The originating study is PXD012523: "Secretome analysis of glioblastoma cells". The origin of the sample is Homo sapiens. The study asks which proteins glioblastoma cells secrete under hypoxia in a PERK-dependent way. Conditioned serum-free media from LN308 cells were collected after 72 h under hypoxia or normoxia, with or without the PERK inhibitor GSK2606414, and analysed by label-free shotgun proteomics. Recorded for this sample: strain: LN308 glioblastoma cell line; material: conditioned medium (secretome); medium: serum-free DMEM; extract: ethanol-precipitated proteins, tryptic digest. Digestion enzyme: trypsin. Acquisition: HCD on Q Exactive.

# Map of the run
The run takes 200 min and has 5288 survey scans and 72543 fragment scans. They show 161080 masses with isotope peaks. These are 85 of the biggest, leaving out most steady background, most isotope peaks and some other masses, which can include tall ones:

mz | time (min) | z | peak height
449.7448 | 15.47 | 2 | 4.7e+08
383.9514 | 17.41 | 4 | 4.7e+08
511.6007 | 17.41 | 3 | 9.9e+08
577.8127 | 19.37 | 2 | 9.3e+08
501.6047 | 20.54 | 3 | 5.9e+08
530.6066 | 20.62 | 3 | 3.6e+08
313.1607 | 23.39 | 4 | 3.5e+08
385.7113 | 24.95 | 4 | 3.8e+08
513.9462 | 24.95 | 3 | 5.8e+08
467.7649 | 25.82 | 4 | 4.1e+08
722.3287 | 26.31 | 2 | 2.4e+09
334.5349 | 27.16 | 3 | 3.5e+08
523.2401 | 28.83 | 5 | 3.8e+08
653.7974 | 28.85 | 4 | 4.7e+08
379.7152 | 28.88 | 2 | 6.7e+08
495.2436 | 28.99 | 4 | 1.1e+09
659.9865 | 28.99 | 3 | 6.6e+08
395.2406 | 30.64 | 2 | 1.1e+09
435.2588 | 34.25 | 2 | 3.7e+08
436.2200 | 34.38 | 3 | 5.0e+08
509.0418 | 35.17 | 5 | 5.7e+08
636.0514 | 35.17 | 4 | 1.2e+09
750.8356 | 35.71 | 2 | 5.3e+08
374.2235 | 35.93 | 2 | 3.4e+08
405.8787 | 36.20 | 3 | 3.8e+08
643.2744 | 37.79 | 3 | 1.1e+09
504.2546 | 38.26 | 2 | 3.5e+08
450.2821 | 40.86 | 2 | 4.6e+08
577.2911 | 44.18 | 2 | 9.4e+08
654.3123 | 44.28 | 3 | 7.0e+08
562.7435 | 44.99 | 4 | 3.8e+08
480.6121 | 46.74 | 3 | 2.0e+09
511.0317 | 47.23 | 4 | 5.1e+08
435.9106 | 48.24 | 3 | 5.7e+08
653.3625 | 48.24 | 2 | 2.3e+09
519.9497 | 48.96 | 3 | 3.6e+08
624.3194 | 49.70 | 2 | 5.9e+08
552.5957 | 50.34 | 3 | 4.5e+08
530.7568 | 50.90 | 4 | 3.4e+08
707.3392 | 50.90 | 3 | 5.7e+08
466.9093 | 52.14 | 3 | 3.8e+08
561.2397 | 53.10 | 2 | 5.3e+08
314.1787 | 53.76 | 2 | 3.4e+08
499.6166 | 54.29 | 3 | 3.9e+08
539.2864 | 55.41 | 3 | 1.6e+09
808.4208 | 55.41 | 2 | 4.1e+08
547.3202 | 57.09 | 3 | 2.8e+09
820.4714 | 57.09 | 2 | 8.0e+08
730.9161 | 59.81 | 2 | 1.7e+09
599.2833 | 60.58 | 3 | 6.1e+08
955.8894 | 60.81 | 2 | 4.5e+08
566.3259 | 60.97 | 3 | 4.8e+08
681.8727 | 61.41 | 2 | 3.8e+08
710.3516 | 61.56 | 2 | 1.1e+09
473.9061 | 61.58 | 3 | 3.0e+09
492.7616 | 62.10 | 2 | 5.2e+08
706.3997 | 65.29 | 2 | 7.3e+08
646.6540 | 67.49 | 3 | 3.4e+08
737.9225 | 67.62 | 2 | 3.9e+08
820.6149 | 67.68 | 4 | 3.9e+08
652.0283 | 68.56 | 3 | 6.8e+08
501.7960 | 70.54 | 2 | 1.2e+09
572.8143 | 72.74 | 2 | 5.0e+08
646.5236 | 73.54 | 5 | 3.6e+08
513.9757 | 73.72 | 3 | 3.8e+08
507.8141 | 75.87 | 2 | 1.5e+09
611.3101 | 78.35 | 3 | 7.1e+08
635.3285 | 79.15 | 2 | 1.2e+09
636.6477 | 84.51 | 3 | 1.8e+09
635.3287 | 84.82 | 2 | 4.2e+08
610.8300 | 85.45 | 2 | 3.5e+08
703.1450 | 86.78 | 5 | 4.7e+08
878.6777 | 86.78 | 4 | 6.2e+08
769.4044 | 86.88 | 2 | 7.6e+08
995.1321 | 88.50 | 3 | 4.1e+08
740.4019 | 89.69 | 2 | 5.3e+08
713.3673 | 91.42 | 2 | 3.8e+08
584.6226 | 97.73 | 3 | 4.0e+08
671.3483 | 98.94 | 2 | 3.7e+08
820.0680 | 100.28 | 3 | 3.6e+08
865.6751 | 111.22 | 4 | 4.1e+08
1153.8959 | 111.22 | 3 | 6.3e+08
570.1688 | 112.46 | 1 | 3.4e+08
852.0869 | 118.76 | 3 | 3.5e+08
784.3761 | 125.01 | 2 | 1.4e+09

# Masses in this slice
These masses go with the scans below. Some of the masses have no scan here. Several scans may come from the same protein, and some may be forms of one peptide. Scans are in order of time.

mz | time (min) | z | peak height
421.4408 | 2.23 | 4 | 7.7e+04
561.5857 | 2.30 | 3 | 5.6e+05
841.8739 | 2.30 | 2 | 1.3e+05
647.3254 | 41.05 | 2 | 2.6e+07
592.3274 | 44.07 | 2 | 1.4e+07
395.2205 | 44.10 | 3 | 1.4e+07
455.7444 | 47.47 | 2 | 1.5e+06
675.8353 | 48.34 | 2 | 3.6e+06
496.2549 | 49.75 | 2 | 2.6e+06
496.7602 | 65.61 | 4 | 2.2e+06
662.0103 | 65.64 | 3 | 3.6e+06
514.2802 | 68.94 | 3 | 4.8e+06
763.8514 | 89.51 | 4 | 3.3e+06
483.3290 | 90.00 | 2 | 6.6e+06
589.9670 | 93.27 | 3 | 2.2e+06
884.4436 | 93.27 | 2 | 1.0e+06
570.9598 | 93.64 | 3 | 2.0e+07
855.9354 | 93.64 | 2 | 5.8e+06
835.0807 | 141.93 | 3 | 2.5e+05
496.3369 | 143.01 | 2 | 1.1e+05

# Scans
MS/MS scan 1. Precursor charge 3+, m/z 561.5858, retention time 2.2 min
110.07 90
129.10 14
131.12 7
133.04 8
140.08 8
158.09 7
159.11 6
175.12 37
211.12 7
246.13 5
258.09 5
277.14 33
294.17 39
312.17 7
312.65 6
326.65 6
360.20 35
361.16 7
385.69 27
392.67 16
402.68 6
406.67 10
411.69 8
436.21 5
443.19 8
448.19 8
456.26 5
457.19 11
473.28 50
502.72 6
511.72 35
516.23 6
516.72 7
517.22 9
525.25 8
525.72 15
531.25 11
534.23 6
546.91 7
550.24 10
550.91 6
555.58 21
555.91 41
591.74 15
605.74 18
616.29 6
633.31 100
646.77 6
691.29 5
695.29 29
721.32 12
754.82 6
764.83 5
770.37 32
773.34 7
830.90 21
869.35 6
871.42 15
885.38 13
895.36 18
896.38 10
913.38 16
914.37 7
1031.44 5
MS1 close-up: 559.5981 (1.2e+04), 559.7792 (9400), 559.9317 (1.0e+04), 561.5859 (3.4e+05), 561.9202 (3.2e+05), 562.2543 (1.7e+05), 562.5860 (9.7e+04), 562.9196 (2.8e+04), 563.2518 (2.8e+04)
Peak annotations: y1 +R 175.12, y3 +GQ 360.20, y4 +I 473.28, y5 +C[+57.0215] 633.31, y6 +H 770.37, y6++ 385.69, y7 +T 871.42, y7++ 436.21, y8 +C[+57.0215] 1031.44, y8++ 516.23, y10++ +C[+57.0215]T 646.77, y11++ +P 695.29, y12++ +R 773.34, b2 +HR 294.17, b5++ +PC[+57.0215]T 326.65, b6++ +C[+57.0215] 406.67, b7 +T 913.38, b7++ 457.19, b8++ +H 525.72, b9++ +C[+57.0215] 605.74, b12++ +IGQ 754.82, y1-NH3 158.09, y4-NH3 456.26, y5-NH3 616.29, y12-NH3++ 764.83, b2-NH3 277.14, b7-H2O 895.36, b7-H2O++ 448.19, a7 885.38, parent-H2O+++ 555.58, parent-NH3+++ 555.91, internal PC[+57.0215] 258.09, immonium H 110.07, immonium C(cam) 133.04
Peptide: HRPC[+57.0215]TC[+57.0215]THC[+57.0215]IGQR
Probability: 0.99

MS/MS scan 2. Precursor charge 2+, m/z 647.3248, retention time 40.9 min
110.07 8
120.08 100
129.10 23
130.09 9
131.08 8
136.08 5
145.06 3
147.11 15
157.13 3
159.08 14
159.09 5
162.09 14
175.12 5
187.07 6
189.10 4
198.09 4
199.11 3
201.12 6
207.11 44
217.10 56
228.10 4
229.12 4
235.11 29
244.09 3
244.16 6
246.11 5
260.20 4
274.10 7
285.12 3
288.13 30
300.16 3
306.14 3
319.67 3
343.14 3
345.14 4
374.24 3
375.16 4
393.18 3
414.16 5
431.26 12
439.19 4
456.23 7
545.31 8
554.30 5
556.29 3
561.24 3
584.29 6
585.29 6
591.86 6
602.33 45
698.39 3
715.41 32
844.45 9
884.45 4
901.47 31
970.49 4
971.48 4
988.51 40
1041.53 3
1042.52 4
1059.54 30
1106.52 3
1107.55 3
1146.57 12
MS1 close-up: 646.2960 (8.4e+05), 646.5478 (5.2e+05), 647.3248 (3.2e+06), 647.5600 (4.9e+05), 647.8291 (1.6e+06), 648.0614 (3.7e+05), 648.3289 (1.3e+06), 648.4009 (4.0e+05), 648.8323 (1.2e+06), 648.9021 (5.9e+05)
Peak annotations: y1 +K 147.11, y2 +I 260.20, y3 +N 374.24, y4 +G 431.26, y6 +GN 602.33, y7 +L 715.41, y8 +E 844.45, y9 +G 901.47, y10 +S 988.51, y11 +A 1059.54, y12 +S 1146.57, b2 +FS 235.11, b3 +A 306.14, b4 +S 393.18, y1-H2O 129.10, y1-NH3 130.09, y6-NH3 585.29, y7-NH3 698.39, y9-NH3 884.45, y10-H2O 970.49, y10-NH3 971.48, y11-H2O 1041.53, y11-NH3 1042.52, b2-H2O 217.10, b3-H2O 288.13, b4-H2O 375.16, a2 207.11, internal SA-CO 131.08, internal SG 145.06, internal SA 159.08, internal GE 187.07, internal SAS-H2O 228.10, internal SAS 246.11, internal SGE 274.10, internal GEL 300.16, internal GNGN 343.14, internal ASGE 345.14, immonium F 120.08
Peptide: FSASGELGNGNIK
Probability: 0.99

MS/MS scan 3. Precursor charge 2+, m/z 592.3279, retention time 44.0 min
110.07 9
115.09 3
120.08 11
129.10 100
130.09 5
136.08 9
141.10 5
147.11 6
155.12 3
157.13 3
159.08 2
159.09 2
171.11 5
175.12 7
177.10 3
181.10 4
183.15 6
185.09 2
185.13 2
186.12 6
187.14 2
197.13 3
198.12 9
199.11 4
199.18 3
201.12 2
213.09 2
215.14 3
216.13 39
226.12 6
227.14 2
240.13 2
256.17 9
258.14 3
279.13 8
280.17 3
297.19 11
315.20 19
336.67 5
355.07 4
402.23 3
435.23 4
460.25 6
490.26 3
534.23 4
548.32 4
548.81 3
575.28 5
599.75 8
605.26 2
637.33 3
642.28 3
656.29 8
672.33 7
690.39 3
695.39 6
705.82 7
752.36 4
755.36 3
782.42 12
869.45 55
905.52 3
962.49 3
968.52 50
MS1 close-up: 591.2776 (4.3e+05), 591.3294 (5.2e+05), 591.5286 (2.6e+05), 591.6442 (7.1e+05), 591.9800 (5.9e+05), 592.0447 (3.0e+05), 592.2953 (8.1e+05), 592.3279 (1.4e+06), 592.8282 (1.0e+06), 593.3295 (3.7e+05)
Peak annotations: y2 +PY 279.13, y3 +R 435.23, y4 +L 548.32, y5 +F 695.39, y6 +S 782.42, y7 +S 869.45, y8 +V 968.52, y9++ +K 548.81, b2 +SK 216.13, b3 +V 315.20, b4 +S 402.23, b8 905.52, b2-H2O 198.12, b2-NH3 199.11, b3-H2O 297.19, immonium F 120.08, immonium Y 136.08
Peptide: SKVSSFLRPY
Probability: 0.99

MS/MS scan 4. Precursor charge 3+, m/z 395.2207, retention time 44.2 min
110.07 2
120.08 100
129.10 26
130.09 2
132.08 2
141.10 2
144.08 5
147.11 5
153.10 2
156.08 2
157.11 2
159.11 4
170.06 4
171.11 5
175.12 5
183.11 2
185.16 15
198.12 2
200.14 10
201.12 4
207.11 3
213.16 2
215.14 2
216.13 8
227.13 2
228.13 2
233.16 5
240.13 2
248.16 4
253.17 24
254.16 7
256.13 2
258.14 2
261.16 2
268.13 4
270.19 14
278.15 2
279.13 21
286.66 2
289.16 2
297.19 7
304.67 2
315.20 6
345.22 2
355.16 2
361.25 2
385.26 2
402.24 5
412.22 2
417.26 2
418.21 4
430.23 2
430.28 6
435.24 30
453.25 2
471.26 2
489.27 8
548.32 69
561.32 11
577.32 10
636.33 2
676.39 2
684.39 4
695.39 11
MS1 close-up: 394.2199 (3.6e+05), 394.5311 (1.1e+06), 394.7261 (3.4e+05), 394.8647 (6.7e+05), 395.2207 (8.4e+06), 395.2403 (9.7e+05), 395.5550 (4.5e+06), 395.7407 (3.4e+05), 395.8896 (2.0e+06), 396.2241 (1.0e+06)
Same neutral mass as scan 3, at another charge and at about the same time. Recurring here: that scan's b2, b3, y2, y3, y4 and y5.
Peak annotations: y2 +PY 279.13, y3 +R 435.24, y4 +L 548.32, y5 +F 695.39, b2 +SK 216.13, b3 +V 315.20, b5 +SS 489.27, b6 +F 636.33, y3-NH3 418.21, b2-H2O 198.12, b3-H2O 297.19, b5-H2O 471.26, internal FL-CO 233.16, internal RP 254.16, internal FL 261.16, internal LR 270.19, internal FLR 417.26, immonium F 120.08
Peptide: SKVSSFLRPY
Probability: 0.99

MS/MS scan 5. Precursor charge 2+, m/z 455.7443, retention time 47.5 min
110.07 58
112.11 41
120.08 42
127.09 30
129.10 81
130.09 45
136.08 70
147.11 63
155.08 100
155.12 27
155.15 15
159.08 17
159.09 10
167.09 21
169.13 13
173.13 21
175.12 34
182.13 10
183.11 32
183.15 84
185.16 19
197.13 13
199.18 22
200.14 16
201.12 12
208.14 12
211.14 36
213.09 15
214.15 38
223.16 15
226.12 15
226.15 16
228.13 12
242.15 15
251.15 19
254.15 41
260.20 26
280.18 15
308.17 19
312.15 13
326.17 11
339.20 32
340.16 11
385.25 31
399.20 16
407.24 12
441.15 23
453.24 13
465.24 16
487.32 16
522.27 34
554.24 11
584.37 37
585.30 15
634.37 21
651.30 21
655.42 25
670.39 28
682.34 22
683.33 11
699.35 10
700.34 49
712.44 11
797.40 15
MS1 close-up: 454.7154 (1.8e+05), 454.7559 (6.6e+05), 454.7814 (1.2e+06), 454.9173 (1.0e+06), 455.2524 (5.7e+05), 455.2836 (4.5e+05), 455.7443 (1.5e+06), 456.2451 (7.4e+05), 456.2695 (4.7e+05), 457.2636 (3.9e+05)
Peak annotations: nothing assigned
Peptide: not identified

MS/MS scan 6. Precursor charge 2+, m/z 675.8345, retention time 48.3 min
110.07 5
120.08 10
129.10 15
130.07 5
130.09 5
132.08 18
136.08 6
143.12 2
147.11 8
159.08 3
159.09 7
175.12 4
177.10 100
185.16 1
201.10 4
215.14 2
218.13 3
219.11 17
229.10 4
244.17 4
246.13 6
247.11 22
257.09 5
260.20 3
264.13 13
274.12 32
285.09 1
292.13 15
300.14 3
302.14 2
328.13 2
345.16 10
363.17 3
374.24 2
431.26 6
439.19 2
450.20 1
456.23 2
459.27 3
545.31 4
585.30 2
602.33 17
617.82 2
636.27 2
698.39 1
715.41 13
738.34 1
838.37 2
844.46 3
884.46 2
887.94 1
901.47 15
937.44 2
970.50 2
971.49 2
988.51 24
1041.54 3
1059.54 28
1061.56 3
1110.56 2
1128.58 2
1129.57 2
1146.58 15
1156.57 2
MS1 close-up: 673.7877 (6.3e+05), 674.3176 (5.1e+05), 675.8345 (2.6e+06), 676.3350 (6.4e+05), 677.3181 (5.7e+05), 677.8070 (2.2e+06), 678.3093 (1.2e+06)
Relative to scan 2, the neutral mass is about 57.02 Da heavier. The peaks in common include scan 2's y4, y6, y7, y8, y9, y10, y11 and y12. Shifted by that mass: scan 2's b2 to 292.13, b3 to 363.17, b4 to 450.20.
Peak annotations: y1 +K 147.11, y2 +I 260.20, y3 +N 374.24, y4 +G 431.26, y5 +N 545.31, y6 +G 602.33, y7 +L 715.41, y8 +E 844.46, y9 +G 901.47, y10 +S 988.51, y11 +A 1059.54, y12 +S 1146.58, b2 +[+57.0215]-FS 292.13, b3 +A 363.17, b4 +S 450.20, b6 +GE 636.27, y1-H2O 129.10, y1-NH3 130.09, y6-NH3 585.30, y7-NH3 698.39, y9-NH3 884.46, y10-H2O 970.50, y10-NH3 971.49, y11-H2O 1041.54, y12-H2O 1128.58, b2-H2O 274.12, b3-H2O 345.16, a1 177.10, a2 264.13, internal SA 159.08, immonium F 120.08, y12-H2O isotope 1129.57
Peptide: [+57.0215]-FSASGELGNGNIK
Probability: 0.80

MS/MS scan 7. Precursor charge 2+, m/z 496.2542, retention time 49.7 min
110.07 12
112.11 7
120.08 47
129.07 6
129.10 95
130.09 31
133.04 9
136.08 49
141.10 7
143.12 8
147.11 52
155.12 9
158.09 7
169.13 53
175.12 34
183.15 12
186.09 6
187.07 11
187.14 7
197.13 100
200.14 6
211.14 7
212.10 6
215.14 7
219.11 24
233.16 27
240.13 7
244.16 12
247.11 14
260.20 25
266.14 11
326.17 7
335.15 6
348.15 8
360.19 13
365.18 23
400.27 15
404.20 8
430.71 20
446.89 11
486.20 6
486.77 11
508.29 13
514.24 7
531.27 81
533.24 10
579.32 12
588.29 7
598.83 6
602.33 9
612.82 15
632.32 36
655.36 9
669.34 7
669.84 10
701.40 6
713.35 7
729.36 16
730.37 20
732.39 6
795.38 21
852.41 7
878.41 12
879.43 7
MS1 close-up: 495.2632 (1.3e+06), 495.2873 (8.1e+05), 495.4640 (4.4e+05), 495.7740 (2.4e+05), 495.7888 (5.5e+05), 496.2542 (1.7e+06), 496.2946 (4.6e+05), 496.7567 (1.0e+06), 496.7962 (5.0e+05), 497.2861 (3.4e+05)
Peak annotations: y1 +R 175.12, y2 +C[+57.0215] 335.15, y4 +PV 531.27, y4++ 266.14, y5 +T 632.32, y6 +Y 795.38, y7 +G 852.41, b2 +[+26.0157]-LG 197.13, b3 +Y 360.19, y1-NH3 158.09, y4-NH3 514.24, a1 112.11, a2 169.13, immonium C(cam) 133.04, immonium Y 136.08
Peptide: [+26.0157]-LGYTPVC[+57.0215]R
Probability: 0.85

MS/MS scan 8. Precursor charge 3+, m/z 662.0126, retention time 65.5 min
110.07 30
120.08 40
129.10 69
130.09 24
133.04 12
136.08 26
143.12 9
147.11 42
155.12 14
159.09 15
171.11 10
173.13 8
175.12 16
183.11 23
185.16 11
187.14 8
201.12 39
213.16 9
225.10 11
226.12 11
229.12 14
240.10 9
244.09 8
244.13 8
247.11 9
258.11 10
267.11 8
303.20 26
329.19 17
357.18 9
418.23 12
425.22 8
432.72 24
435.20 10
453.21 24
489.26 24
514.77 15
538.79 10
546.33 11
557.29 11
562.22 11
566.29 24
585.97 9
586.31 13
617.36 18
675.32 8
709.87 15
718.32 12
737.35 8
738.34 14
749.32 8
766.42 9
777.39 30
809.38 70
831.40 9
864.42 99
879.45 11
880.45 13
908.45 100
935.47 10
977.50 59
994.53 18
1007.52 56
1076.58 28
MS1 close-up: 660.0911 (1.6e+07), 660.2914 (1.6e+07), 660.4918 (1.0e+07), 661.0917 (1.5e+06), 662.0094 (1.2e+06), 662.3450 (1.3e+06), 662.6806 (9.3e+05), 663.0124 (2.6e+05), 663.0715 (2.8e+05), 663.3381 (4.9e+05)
Peak annotations: y1 +K 147.11, y3 +GV 303.20, y4 +D 418.23, y5 +K 546.33, y6 +A 617.36, y7 +C[+57.0215] 777.39, y8 +S 864.42, y8++ 432.72, y9 +I 977.50, y9++ 489.26, y10 +V 1076.58, y10++ 538.79, y14++ 709.87, y15++ +I 766.42, y17+++ +SH 585.97, b2 +DL 229.12, b4 +SH 453.21, b5 +I 566.29, b7 +GD 738.34, b8 +A 809.38, b9 +V 908.45, b10 +V 1007.52, y1-H2O 129.10, y1-NH3 130.09, b4-H2O 435.20, a2 201.12, a4 425.22, a9 880.45, internal IG-CO 143.12, internal IG 171.11, internal VI-CO 185.16, internal VI 213.16, internal SH 225.10, internal GDA 244.09, internal KD 244.13, internal IGDA 357.18, immonium H 110.07, immonium C(cam) 133.04, y17+++ isotope 586.31
Peptide: DLSHIGDAVVISC[+57.0215]AKDGVK
Probability: 0.99

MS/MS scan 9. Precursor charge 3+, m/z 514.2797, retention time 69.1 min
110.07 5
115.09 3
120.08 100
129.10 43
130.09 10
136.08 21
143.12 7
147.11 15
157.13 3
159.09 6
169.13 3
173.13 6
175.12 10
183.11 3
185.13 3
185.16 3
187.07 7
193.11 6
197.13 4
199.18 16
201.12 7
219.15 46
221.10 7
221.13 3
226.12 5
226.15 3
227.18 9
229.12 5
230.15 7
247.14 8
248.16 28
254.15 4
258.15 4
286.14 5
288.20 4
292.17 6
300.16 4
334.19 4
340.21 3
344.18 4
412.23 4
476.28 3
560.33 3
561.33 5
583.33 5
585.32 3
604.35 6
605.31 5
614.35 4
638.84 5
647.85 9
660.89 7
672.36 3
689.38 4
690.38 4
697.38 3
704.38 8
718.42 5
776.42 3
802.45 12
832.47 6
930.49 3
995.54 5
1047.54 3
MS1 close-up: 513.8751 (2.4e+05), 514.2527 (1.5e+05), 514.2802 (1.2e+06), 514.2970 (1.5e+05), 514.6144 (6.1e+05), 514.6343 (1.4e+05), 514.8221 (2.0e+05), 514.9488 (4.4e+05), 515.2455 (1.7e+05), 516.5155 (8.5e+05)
Peak annotations: y1 +K 147.11, y2 +T 248.16, y4 +LD 476.28, y5 +E 605.31, y6 +V 704.38, y7 +K 832.47, y8 +Y 995.54, y10++ +GL 583.33, y11++ +E 647.85, y12++ +V 697.38, b2 +FV 247.14, y1-H2O 129.10, y1-NH3 130.09, y2-H2O 230.15, y6-NH3++ 344.18, y11-H2O++ 638.84, b9-H2O 1047.54, a2 219.15, internal EG 187.07, internal VE-CO 201.12, internal VE 229.12, internal VEG 286.14, internal YK 292.17, internal EGL 300.16, immonium F 120.08, immonium Y 136.08
Peptide: FVEGLYKVELDTK
Probability: 0.80
Not ruled out: FVEGIYKVEIDTK 0.20

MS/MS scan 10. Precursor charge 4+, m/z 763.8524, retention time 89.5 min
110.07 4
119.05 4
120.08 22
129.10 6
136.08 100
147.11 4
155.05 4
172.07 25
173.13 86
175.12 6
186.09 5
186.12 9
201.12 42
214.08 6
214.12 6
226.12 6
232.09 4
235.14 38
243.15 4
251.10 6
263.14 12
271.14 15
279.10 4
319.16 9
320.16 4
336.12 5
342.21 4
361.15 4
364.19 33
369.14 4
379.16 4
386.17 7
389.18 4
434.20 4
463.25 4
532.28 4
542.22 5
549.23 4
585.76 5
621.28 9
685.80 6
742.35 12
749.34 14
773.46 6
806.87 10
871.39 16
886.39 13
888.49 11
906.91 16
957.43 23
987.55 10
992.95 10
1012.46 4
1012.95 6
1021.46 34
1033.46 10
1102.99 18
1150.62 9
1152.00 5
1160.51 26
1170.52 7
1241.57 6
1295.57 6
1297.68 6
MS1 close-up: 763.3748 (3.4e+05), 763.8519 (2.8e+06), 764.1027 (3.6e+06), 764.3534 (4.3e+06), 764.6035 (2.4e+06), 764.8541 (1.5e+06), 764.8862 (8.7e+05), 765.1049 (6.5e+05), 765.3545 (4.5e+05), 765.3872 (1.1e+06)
Peak annotations: y1 +R 175.12, y5 532.28, y7 +GC[+57.0215] 749.34, y8 +H 886.39, y9 +F 1033.46, y10 +H 1170.52, y10++ 585.76, y11 +A 1241.57, y11++ 621.28, y12++ +E 685.80, y13++ +L 742.35, y14++ +E 806.87, y15++ +E 871.39, y16++ +A 906.91, y17++ +T 957.43, y18++ +A 992.95, y19++ +G 1021.46, y20++ +Y 1102.99, y21++ +D 1160.51, y24++ +GNV 1295.57, b2 +SI 201.12, b3 +Y 364.19, b4 +V 463.25, y19-H2O++ 1012.46, y19-NH3++ 1012.95, y21-NH3++ 1152.00, a2 173.13, internal GN 172.07, internal NV-CO 186.12, internal NV 214.12, internal YV-CO 235.14, internal DY-CO 251.10, internal YV 263.14, internal VGN 271.14, internal DY 279.10, internal DYG 336.12, internal GNVD 386.17, internal YVGN 434.20, immonium H 110.07, immonium F 120.08, immonium Y 136.08
Peptide: SIYVGNVDYGATAEELEAHFHGC[+57.0215]GSVNR
Probability: 0.99

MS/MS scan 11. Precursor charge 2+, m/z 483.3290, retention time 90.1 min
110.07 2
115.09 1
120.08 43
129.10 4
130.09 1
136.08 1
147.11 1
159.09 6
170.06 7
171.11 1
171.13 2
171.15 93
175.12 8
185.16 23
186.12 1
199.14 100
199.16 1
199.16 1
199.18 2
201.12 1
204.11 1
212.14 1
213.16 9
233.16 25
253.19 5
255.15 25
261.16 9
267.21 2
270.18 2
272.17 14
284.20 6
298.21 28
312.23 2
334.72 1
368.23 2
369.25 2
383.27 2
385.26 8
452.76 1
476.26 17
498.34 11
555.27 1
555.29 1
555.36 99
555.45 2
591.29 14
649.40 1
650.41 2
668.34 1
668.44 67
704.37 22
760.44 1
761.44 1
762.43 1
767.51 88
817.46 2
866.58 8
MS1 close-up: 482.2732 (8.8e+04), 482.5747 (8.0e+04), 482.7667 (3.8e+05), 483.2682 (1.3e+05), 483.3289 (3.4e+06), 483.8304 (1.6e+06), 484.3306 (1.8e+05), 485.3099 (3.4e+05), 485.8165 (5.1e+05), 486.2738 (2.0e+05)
Peak annotations: y1 +R 175.12, y2 +P 272.17, y3 +L 385.26, y4 +L 498.34, y5 +G 555.36, y6 +L 668.44, y6++ 334.72, y7 +V 767.51, y8 +V 866.58, b2 +VV 199.14, b3 +V 298.21, y2-NH3 255.15, y3-NH3 368.23, a2 171.15, internal LG 171.11, internal VL-CO 185.16, internal VL 213.16, internal VLG 270.18, internal LGL 284.20, internal VVL 312.23, internal VVLG 369.25, internal VLGL 383.27
Peptide: VVVLGLLPR
Probability: 0.99

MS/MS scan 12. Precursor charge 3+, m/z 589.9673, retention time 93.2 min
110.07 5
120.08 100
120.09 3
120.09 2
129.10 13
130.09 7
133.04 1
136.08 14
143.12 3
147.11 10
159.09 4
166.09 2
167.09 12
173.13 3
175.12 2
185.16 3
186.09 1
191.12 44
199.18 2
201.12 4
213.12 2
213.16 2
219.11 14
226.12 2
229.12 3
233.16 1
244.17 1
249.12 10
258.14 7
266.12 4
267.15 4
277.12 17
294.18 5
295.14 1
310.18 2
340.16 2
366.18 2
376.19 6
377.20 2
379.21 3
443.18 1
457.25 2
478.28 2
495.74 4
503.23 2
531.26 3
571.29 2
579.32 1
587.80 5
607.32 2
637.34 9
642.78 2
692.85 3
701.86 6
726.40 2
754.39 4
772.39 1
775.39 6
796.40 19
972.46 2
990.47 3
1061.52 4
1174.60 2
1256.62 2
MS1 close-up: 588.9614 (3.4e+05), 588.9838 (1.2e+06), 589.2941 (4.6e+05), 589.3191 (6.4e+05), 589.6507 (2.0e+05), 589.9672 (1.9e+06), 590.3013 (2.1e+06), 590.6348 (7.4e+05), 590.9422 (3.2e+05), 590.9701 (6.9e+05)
Peak annotations: y1 +K 147.11, y2 +F 294.18, y3 +Y 457.25, y4 +N 571.29, y6 +PQ 796.40, y7 +H[+57.0215] 990.47, y7++ 495.74, y8 +A 1061.52, y8++ 531.26, y9 +L 1174.60, y9++ 587.80, y10++ +V 637.34, y11++ +E 701.86, y12++ +F 775.39, b2 +AF 219.11, b3 +F 366.18, y1-H2O 129.10, y1-NH3 130.09, y11-H2O++ 692.85, a2 191.12, internal VL-CO 185.16, internal EV-CO 201.12, internal VL 213.16, internal PQ 226.12, internal EV 229.12, internal FE-CO 249.12, internal AH[+57.0215] 266.12, internal FF-CO 267.15, internal FE 277.12, internal FF 295.14, internal PQN 340.16, internal FEV 376.19, internal LAH[+57.0215] 379.21, internal VLAH[+57.0215] 478.28, immonium H 110.07, immonium F 120.08, immonium Y 136.08
Peptide: AFFEVLAH[+57.0215]PQNYFK
Probability: 0.90

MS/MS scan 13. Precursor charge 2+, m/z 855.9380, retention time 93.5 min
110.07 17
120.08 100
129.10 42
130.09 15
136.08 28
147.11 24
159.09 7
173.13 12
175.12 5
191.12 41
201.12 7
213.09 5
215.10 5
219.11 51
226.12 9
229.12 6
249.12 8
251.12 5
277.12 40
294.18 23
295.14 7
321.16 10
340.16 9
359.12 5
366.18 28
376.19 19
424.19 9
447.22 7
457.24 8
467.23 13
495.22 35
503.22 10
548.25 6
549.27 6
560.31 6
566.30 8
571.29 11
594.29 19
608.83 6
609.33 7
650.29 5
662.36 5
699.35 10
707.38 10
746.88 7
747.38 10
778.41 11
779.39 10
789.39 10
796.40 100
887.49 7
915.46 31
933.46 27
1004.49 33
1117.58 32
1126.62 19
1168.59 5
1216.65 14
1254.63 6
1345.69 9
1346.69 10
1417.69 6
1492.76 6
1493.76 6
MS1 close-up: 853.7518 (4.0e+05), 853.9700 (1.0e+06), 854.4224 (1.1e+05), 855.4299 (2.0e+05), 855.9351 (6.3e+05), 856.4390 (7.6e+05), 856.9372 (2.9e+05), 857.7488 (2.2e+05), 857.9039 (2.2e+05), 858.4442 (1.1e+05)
Compared with scan 12, the neutral mass is about 57.02 Da lighter. Recurring here: scan 12's b2, b3, y1, y2, y3, y4 and y6. Moved by the same mass, divided by the ion's charge: that scan's y7 to 933.46, y7++ to 467.23, y8 to 1004.49, y9 to 1117.58, y10++ to 608.83.
Peak annotations: y1 +K 147.11, y2 +F 294.18, y3 +Y 457.24, y4 +N 571.29, y5 +Q 699.35, y6 +P 796.40, y7 +H 933.46, y7++ 467.23, y8 +A 1004.49, y9 +L 1117.58, y10 +V 1216.65, y10++ 608.83, y11 +E 1345.69, y12 +F 1492.76, y12++ 746.88, b2 +AF 219.11, b3 +F 366.18, b4 +E 495.22, b5 +V 594.29, b6 +L 707.38, b7 +A 778.41, b11 1254.63, b12 +Y 1417.69, y1-H2O 129.10, y1-NH3 130.09, a2 191.12, a5 566.30, internal EV-CO 201.12, internal PQ 226.12, internal EV 229.12, internal FE-CO 249.12, internal FE 277.12, internal FF 295.14, internal PQN 340.16, internal FEV 376.19, internal FFE 424.19, internal PQNY 503.22, internal PQNYF 650.29, immonium H 110.07, immonium F 120.08, immonium Y 136.08, y10++ isotope 609.33, y12++ isotope 747.38, y11 isotope 1346.69, y12 isotope 1493.76
Peptide: AFFEVLAHPQNYFK
Probability: 0.99

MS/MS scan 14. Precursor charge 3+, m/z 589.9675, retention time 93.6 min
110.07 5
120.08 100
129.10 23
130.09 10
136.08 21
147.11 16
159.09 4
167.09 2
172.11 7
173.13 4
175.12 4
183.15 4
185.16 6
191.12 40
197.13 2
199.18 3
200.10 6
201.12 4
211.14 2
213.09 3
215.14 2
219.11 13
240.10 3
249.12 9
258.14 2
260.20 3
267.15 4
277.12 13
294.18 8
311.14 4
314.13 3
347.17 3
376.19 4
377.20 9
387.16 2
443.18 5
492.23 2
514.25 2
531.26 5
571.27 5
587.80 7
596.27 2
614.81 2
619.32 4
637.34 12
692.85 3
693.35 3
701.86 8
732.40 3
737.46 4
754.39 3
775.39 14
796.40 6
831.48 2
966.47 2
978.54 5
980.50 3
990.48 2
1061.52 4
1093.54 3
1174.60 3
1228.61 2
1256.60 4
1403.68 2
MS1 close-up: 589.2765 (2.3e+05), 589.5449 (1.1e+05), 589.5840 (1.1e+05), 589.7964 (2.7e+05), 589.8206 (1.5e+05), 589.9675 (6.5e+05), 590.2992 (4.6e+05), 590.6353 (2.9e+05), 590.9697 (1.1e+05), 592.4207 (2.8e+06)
Same precursor as scan 12 and at about the same time. Recurring here: that scan's y7, y8, y8++, y9, y9++, y10++, y11++ and y12++.
Peak annotations: y1 +K 147.11, y2 +F 294.18, y6 796.40, y7 +H[+57.0215] 990.48, y8 +A 1061.52, y8++ 531.26, y9 +L 1174.60, y9++ 587.80, y10++ +V 637.34, y11++ +E 701.86, y12++ +F 775.39, b2 +AF 219.11, y1-H2O 129.10, y1-NH3 130.09, y11-H2O++ 692.85, a2 191.12, internal FE-CO 249.12, internal FE 277.12, internal FEV 376.19, immonium H 110.07, immonium F 120.08, immonium Y 136.08, y11-H2O++ isotope 693.35
Peptide: AFFEVLAH[+57.0215]PQNYFK
Probability: 0.90

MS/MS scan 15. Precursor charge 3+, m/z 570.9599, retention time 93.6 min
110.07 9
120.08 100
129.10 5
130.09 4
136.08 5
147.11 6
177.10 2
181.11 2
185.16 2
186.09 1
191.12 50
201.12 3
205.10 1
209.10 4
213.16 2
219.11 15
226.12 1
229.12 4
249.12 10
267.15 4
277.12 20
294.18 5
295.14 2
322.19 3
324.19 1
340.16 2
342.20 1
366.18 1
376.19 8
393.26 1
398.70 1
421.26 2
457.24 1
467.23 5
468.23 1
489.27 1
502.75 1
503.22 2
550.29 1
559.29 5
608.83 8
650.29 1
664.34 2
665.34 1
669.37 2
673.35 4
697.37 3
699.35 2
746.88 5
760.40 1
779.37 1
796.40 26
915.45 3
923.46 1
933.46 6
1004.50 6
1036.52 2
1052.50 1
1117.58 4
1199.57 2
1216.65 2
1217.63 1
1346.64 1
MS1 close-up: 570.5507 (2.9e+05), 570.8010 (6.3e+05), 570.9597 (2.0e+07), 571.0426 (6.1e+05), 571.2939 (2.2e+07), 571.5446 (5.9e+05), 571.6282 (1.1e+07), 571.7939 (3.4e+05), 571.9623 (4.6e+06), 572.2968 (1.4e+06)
Same neutral mass as scan 13, in a different charge state and at about the same time. Shared peaks include scan 13's y6, y7, y7++, y8, y9, y10, y10++ and y12++.
Peak annotations: y1 +K 147.11, y2 +F 294.18, y3 +Y 457.24, y5 +QN 699.35, y6 +P 796.40, y6++ 398.70, y7 +H 933.46, y7++ 467.23, y8 +A 1004.50, y8++ 502.75, y9 +L 1117.58, y9++ 559.29, y10 +V 1216.65, y10++ 608.83, y11++ +E 673.35, y12++ +F 746.88, b2 +AF 219.11, b3 +F 366.18, y1-H2O 129.10, y1-NH3 130.09, y6-NH3 779.37, y11-H2O++ 664.34, b7-H2O 760.40, a2 191.12, internal AH-CO 181.11, internal VL-CO 185.16, internal EV-CO 201.12, internal AH 209.10, internal VL 213.16, internal PQ 226.12, internal EV 229.12, internal FE-CO 249.12, internal FF-CO 267.15, internal FE 277.12, internal FF 295.14, internal LAH 322.19, internal EVL-H2O 324.19, internal PQN 340.16, internal EVL 342.20, internal FEV 376.19, internal VLAH 421.26, internal FEVL 489.27, internal PQNY 503.22, immonium H 110.07, immonium F 120.08, immonium Y 136.08
Peptide: AFFEVLAHPQNYFK
Probability: 0.99

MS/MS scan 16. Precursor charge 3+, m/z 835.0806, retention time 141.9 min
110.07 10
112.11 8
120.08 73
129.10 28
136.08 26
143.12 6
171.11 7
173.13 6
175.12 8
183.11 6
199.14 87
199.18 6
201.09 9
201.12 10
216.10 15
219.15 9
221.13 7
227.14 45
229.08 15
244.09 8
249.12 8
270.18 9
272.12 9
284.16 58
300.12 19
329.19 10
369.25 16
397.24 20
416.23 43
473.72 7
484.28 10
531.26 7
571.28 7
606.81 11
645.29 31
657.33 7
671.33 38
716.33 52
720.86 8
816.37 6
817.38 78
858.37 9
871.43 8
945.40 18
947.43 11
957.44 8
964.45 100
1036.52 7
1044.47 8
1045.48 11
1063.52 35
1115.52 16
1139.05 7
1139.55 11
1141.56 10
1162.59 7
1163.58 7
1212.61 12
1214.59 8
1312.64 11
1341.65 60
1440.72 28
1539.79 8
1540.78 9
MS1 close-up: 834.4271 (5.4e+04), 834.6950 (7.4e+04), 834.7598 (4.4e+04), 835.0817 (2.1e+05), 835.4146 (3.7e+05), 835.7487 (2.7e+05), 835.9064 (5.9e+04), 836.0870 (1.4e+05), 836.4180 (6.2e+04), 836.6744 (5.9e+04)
Peak annotations: y1 +R 175.12, y3 +GP 329.19, y4 +S 416.23, y5 +D 531.26, y6 +N 645.29, y7 +A 716.33, y8 +T 817.38, y9 +F 964.45, y10 +V 1063.52, y11 +V 1162.59, y21++ 1139.05, b2 +[+26.0157]-SL 227.14, b3 +G 284.16, b4 +I 397.24, b5 +S 484.28, b10 1141.56, b10++ 571.28, b11 +A 1212.61, b11++ 606.81, b12 +E 1341.65, b12++ 671.33, b13 +V 1440.72, b13++ 720.86, b14 +V 1539.79, y9-NH3 947.43, y9-H2O++ 473.72, y19-NH3++ 1045.48, a2 199.14, a4 369.25, internal LG-CO 143.12, internal LG 171.11, internal IS-CO 173.13, internal IS-H2O 183.11, internal AE 201.09, internal IS 201.12, internal FT-CO 221.13, internal FT 249.12, immonium H 110.07, immonium F 120.08, y21++ isotope 1139.55, b14 isotope 1540.78
Peptide: [+26.0157]-SLGISPFHEFAEVVFTANDSGPR
Probability: 0.75

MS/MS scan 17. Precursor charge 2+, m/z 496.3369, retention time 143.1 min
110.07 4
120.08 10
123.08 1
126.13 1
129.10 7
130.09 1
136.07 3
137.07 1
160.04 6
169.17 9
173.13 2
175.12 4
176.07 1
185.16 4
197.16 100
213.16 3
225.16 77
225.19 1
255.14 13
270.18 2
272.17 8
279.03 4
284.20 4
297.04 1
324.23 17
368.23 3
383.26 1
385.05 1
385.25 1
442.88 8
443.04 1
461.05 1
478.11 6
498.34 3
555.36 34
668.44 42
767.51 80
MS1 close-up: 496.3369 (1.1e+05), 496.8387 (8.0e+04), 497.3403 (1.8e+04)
Relative to scan 11, this peptide measures about 26.02 Da heavier. Recurring here: scan 11's y1, y2, y3, y4, y5, y6 and y7. Shifted by that mass: scan 11's b2 to 225.16, b3 to 324.23.
Peak annotations: y1 +R 175.12, y2 +P 272.17, y3 +L 385.25, y4 +L 498.34, y5 +G 555.36, y6 +L 668.44, y7 +V 767.51, b2 +[+26.0157]-VV 225.16, b3 +V 324.23, y2-NH3 255.14, y3-NH3 368.23, a2 197.16, internal VL-CO 185.16, internal VL 213.16, internal VLG 270.18, internal LGL 284.20, internal VLGL 383.26
Peptide: [+26.0157]-VVVLGLLPR
Probability: 0.85

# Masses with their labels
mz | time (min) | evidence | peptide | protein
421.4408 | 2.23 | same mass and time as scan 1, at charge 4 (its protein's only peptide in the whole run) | HRPC[+57.0215]TC[+57.0215]THC[+57.0215]IGQR | ST3GAL1 (rests on one peptide)
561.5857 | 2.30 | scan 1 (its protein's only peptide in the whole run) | HRPC[+57.0215]TC[+57.0215]THC[+57.0215]IGQR | ST3GAL1 (rests on one peptide)
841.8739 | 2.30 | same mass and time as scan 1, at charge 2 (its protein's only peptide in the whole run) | HRPC[+57.0215]TC[+57.0215]THC[+57.0215]IGQR | ST3GAL1 (rests on one peptide)
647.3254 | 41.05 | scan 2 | FSASGELGNGNIK | PCNA
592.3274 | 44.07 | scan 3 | SKVSSFLRPY | SCUBE3
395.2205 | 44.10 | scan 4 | SKVSSFLRPY | SCUBE3
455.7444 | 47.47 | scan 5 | unlabelled | -
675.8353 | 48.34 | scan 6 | [+57.0215]-FSASGELGNGNIK (uncertain) | PCNA, if the peptide is right
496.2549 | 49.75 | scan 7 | [+26.0157]-LGYTPVC[+57.0215]R | PAFAH1B3
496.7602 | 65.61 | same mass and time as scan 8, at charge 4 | DLSHIGDAVVISC[+57.0215]AKDGVK | PCNA
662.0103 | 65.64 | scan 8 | DLSHIGDAVVISC[+57.0215]AKDGVK | PCNA
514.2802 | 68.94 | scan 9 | FVEGLYKVELDTK (I or L uncertain) | TTR of Bos taurus, a contaminant
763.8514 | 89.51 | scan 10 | SIYVGNVDYGATAEELEAHFHGC[+57.0215]GSVNR | PABPN1 (or a close relative)
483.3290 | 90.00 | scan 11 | VVVLGLLPR | PAFAH1B3
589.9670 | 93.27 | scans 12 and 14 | AFFEVLAH[+57.0215]PQNYFK | SCUBE3
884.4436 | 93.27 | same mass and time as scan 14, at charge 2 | AFFEVLAH[+57.0215]PQNYFK | SCUBE3
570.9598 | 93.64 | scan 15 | AFFEVLAHPQNYFK | SCUBE3
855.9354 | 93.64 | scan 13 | AFFEVLAHPQNYFK | SCUBE3
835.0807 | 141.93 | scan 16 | [+26.0157]-SLGISPFHEFAEVVFTANDSGPR (uncertain) | TTR of Bos taurus, a contaminant, if the peptide is right
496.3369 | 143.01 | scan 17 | [+26.0157]-VVVLGLLPR | PAFAH1B3

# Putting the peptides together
- Scans 2 and 8: 2 peptides of Proliferating cell nuclear antigen (PCNA, P12004). These scans cover residues 150-181 of its 261 residues. Scan 6 may belong here too.
- Scans 3, 4, 12, 13, 14 and 15: 2 peptides of Signal peptide, CUB and EGF-like domain-containing protein 3 (SCUBE3, Q8IX30). These scans cover residues 951-964 and 983-992 of its 993 residues.
- Scans 7, 11 and 17: 2 peptides of Platelet-activating factor acetylhydrolase IB subunit alpha1 (PAFAH1B3, Q15102). These scans cover residues 133-141 and 199-206 of its 231 residues.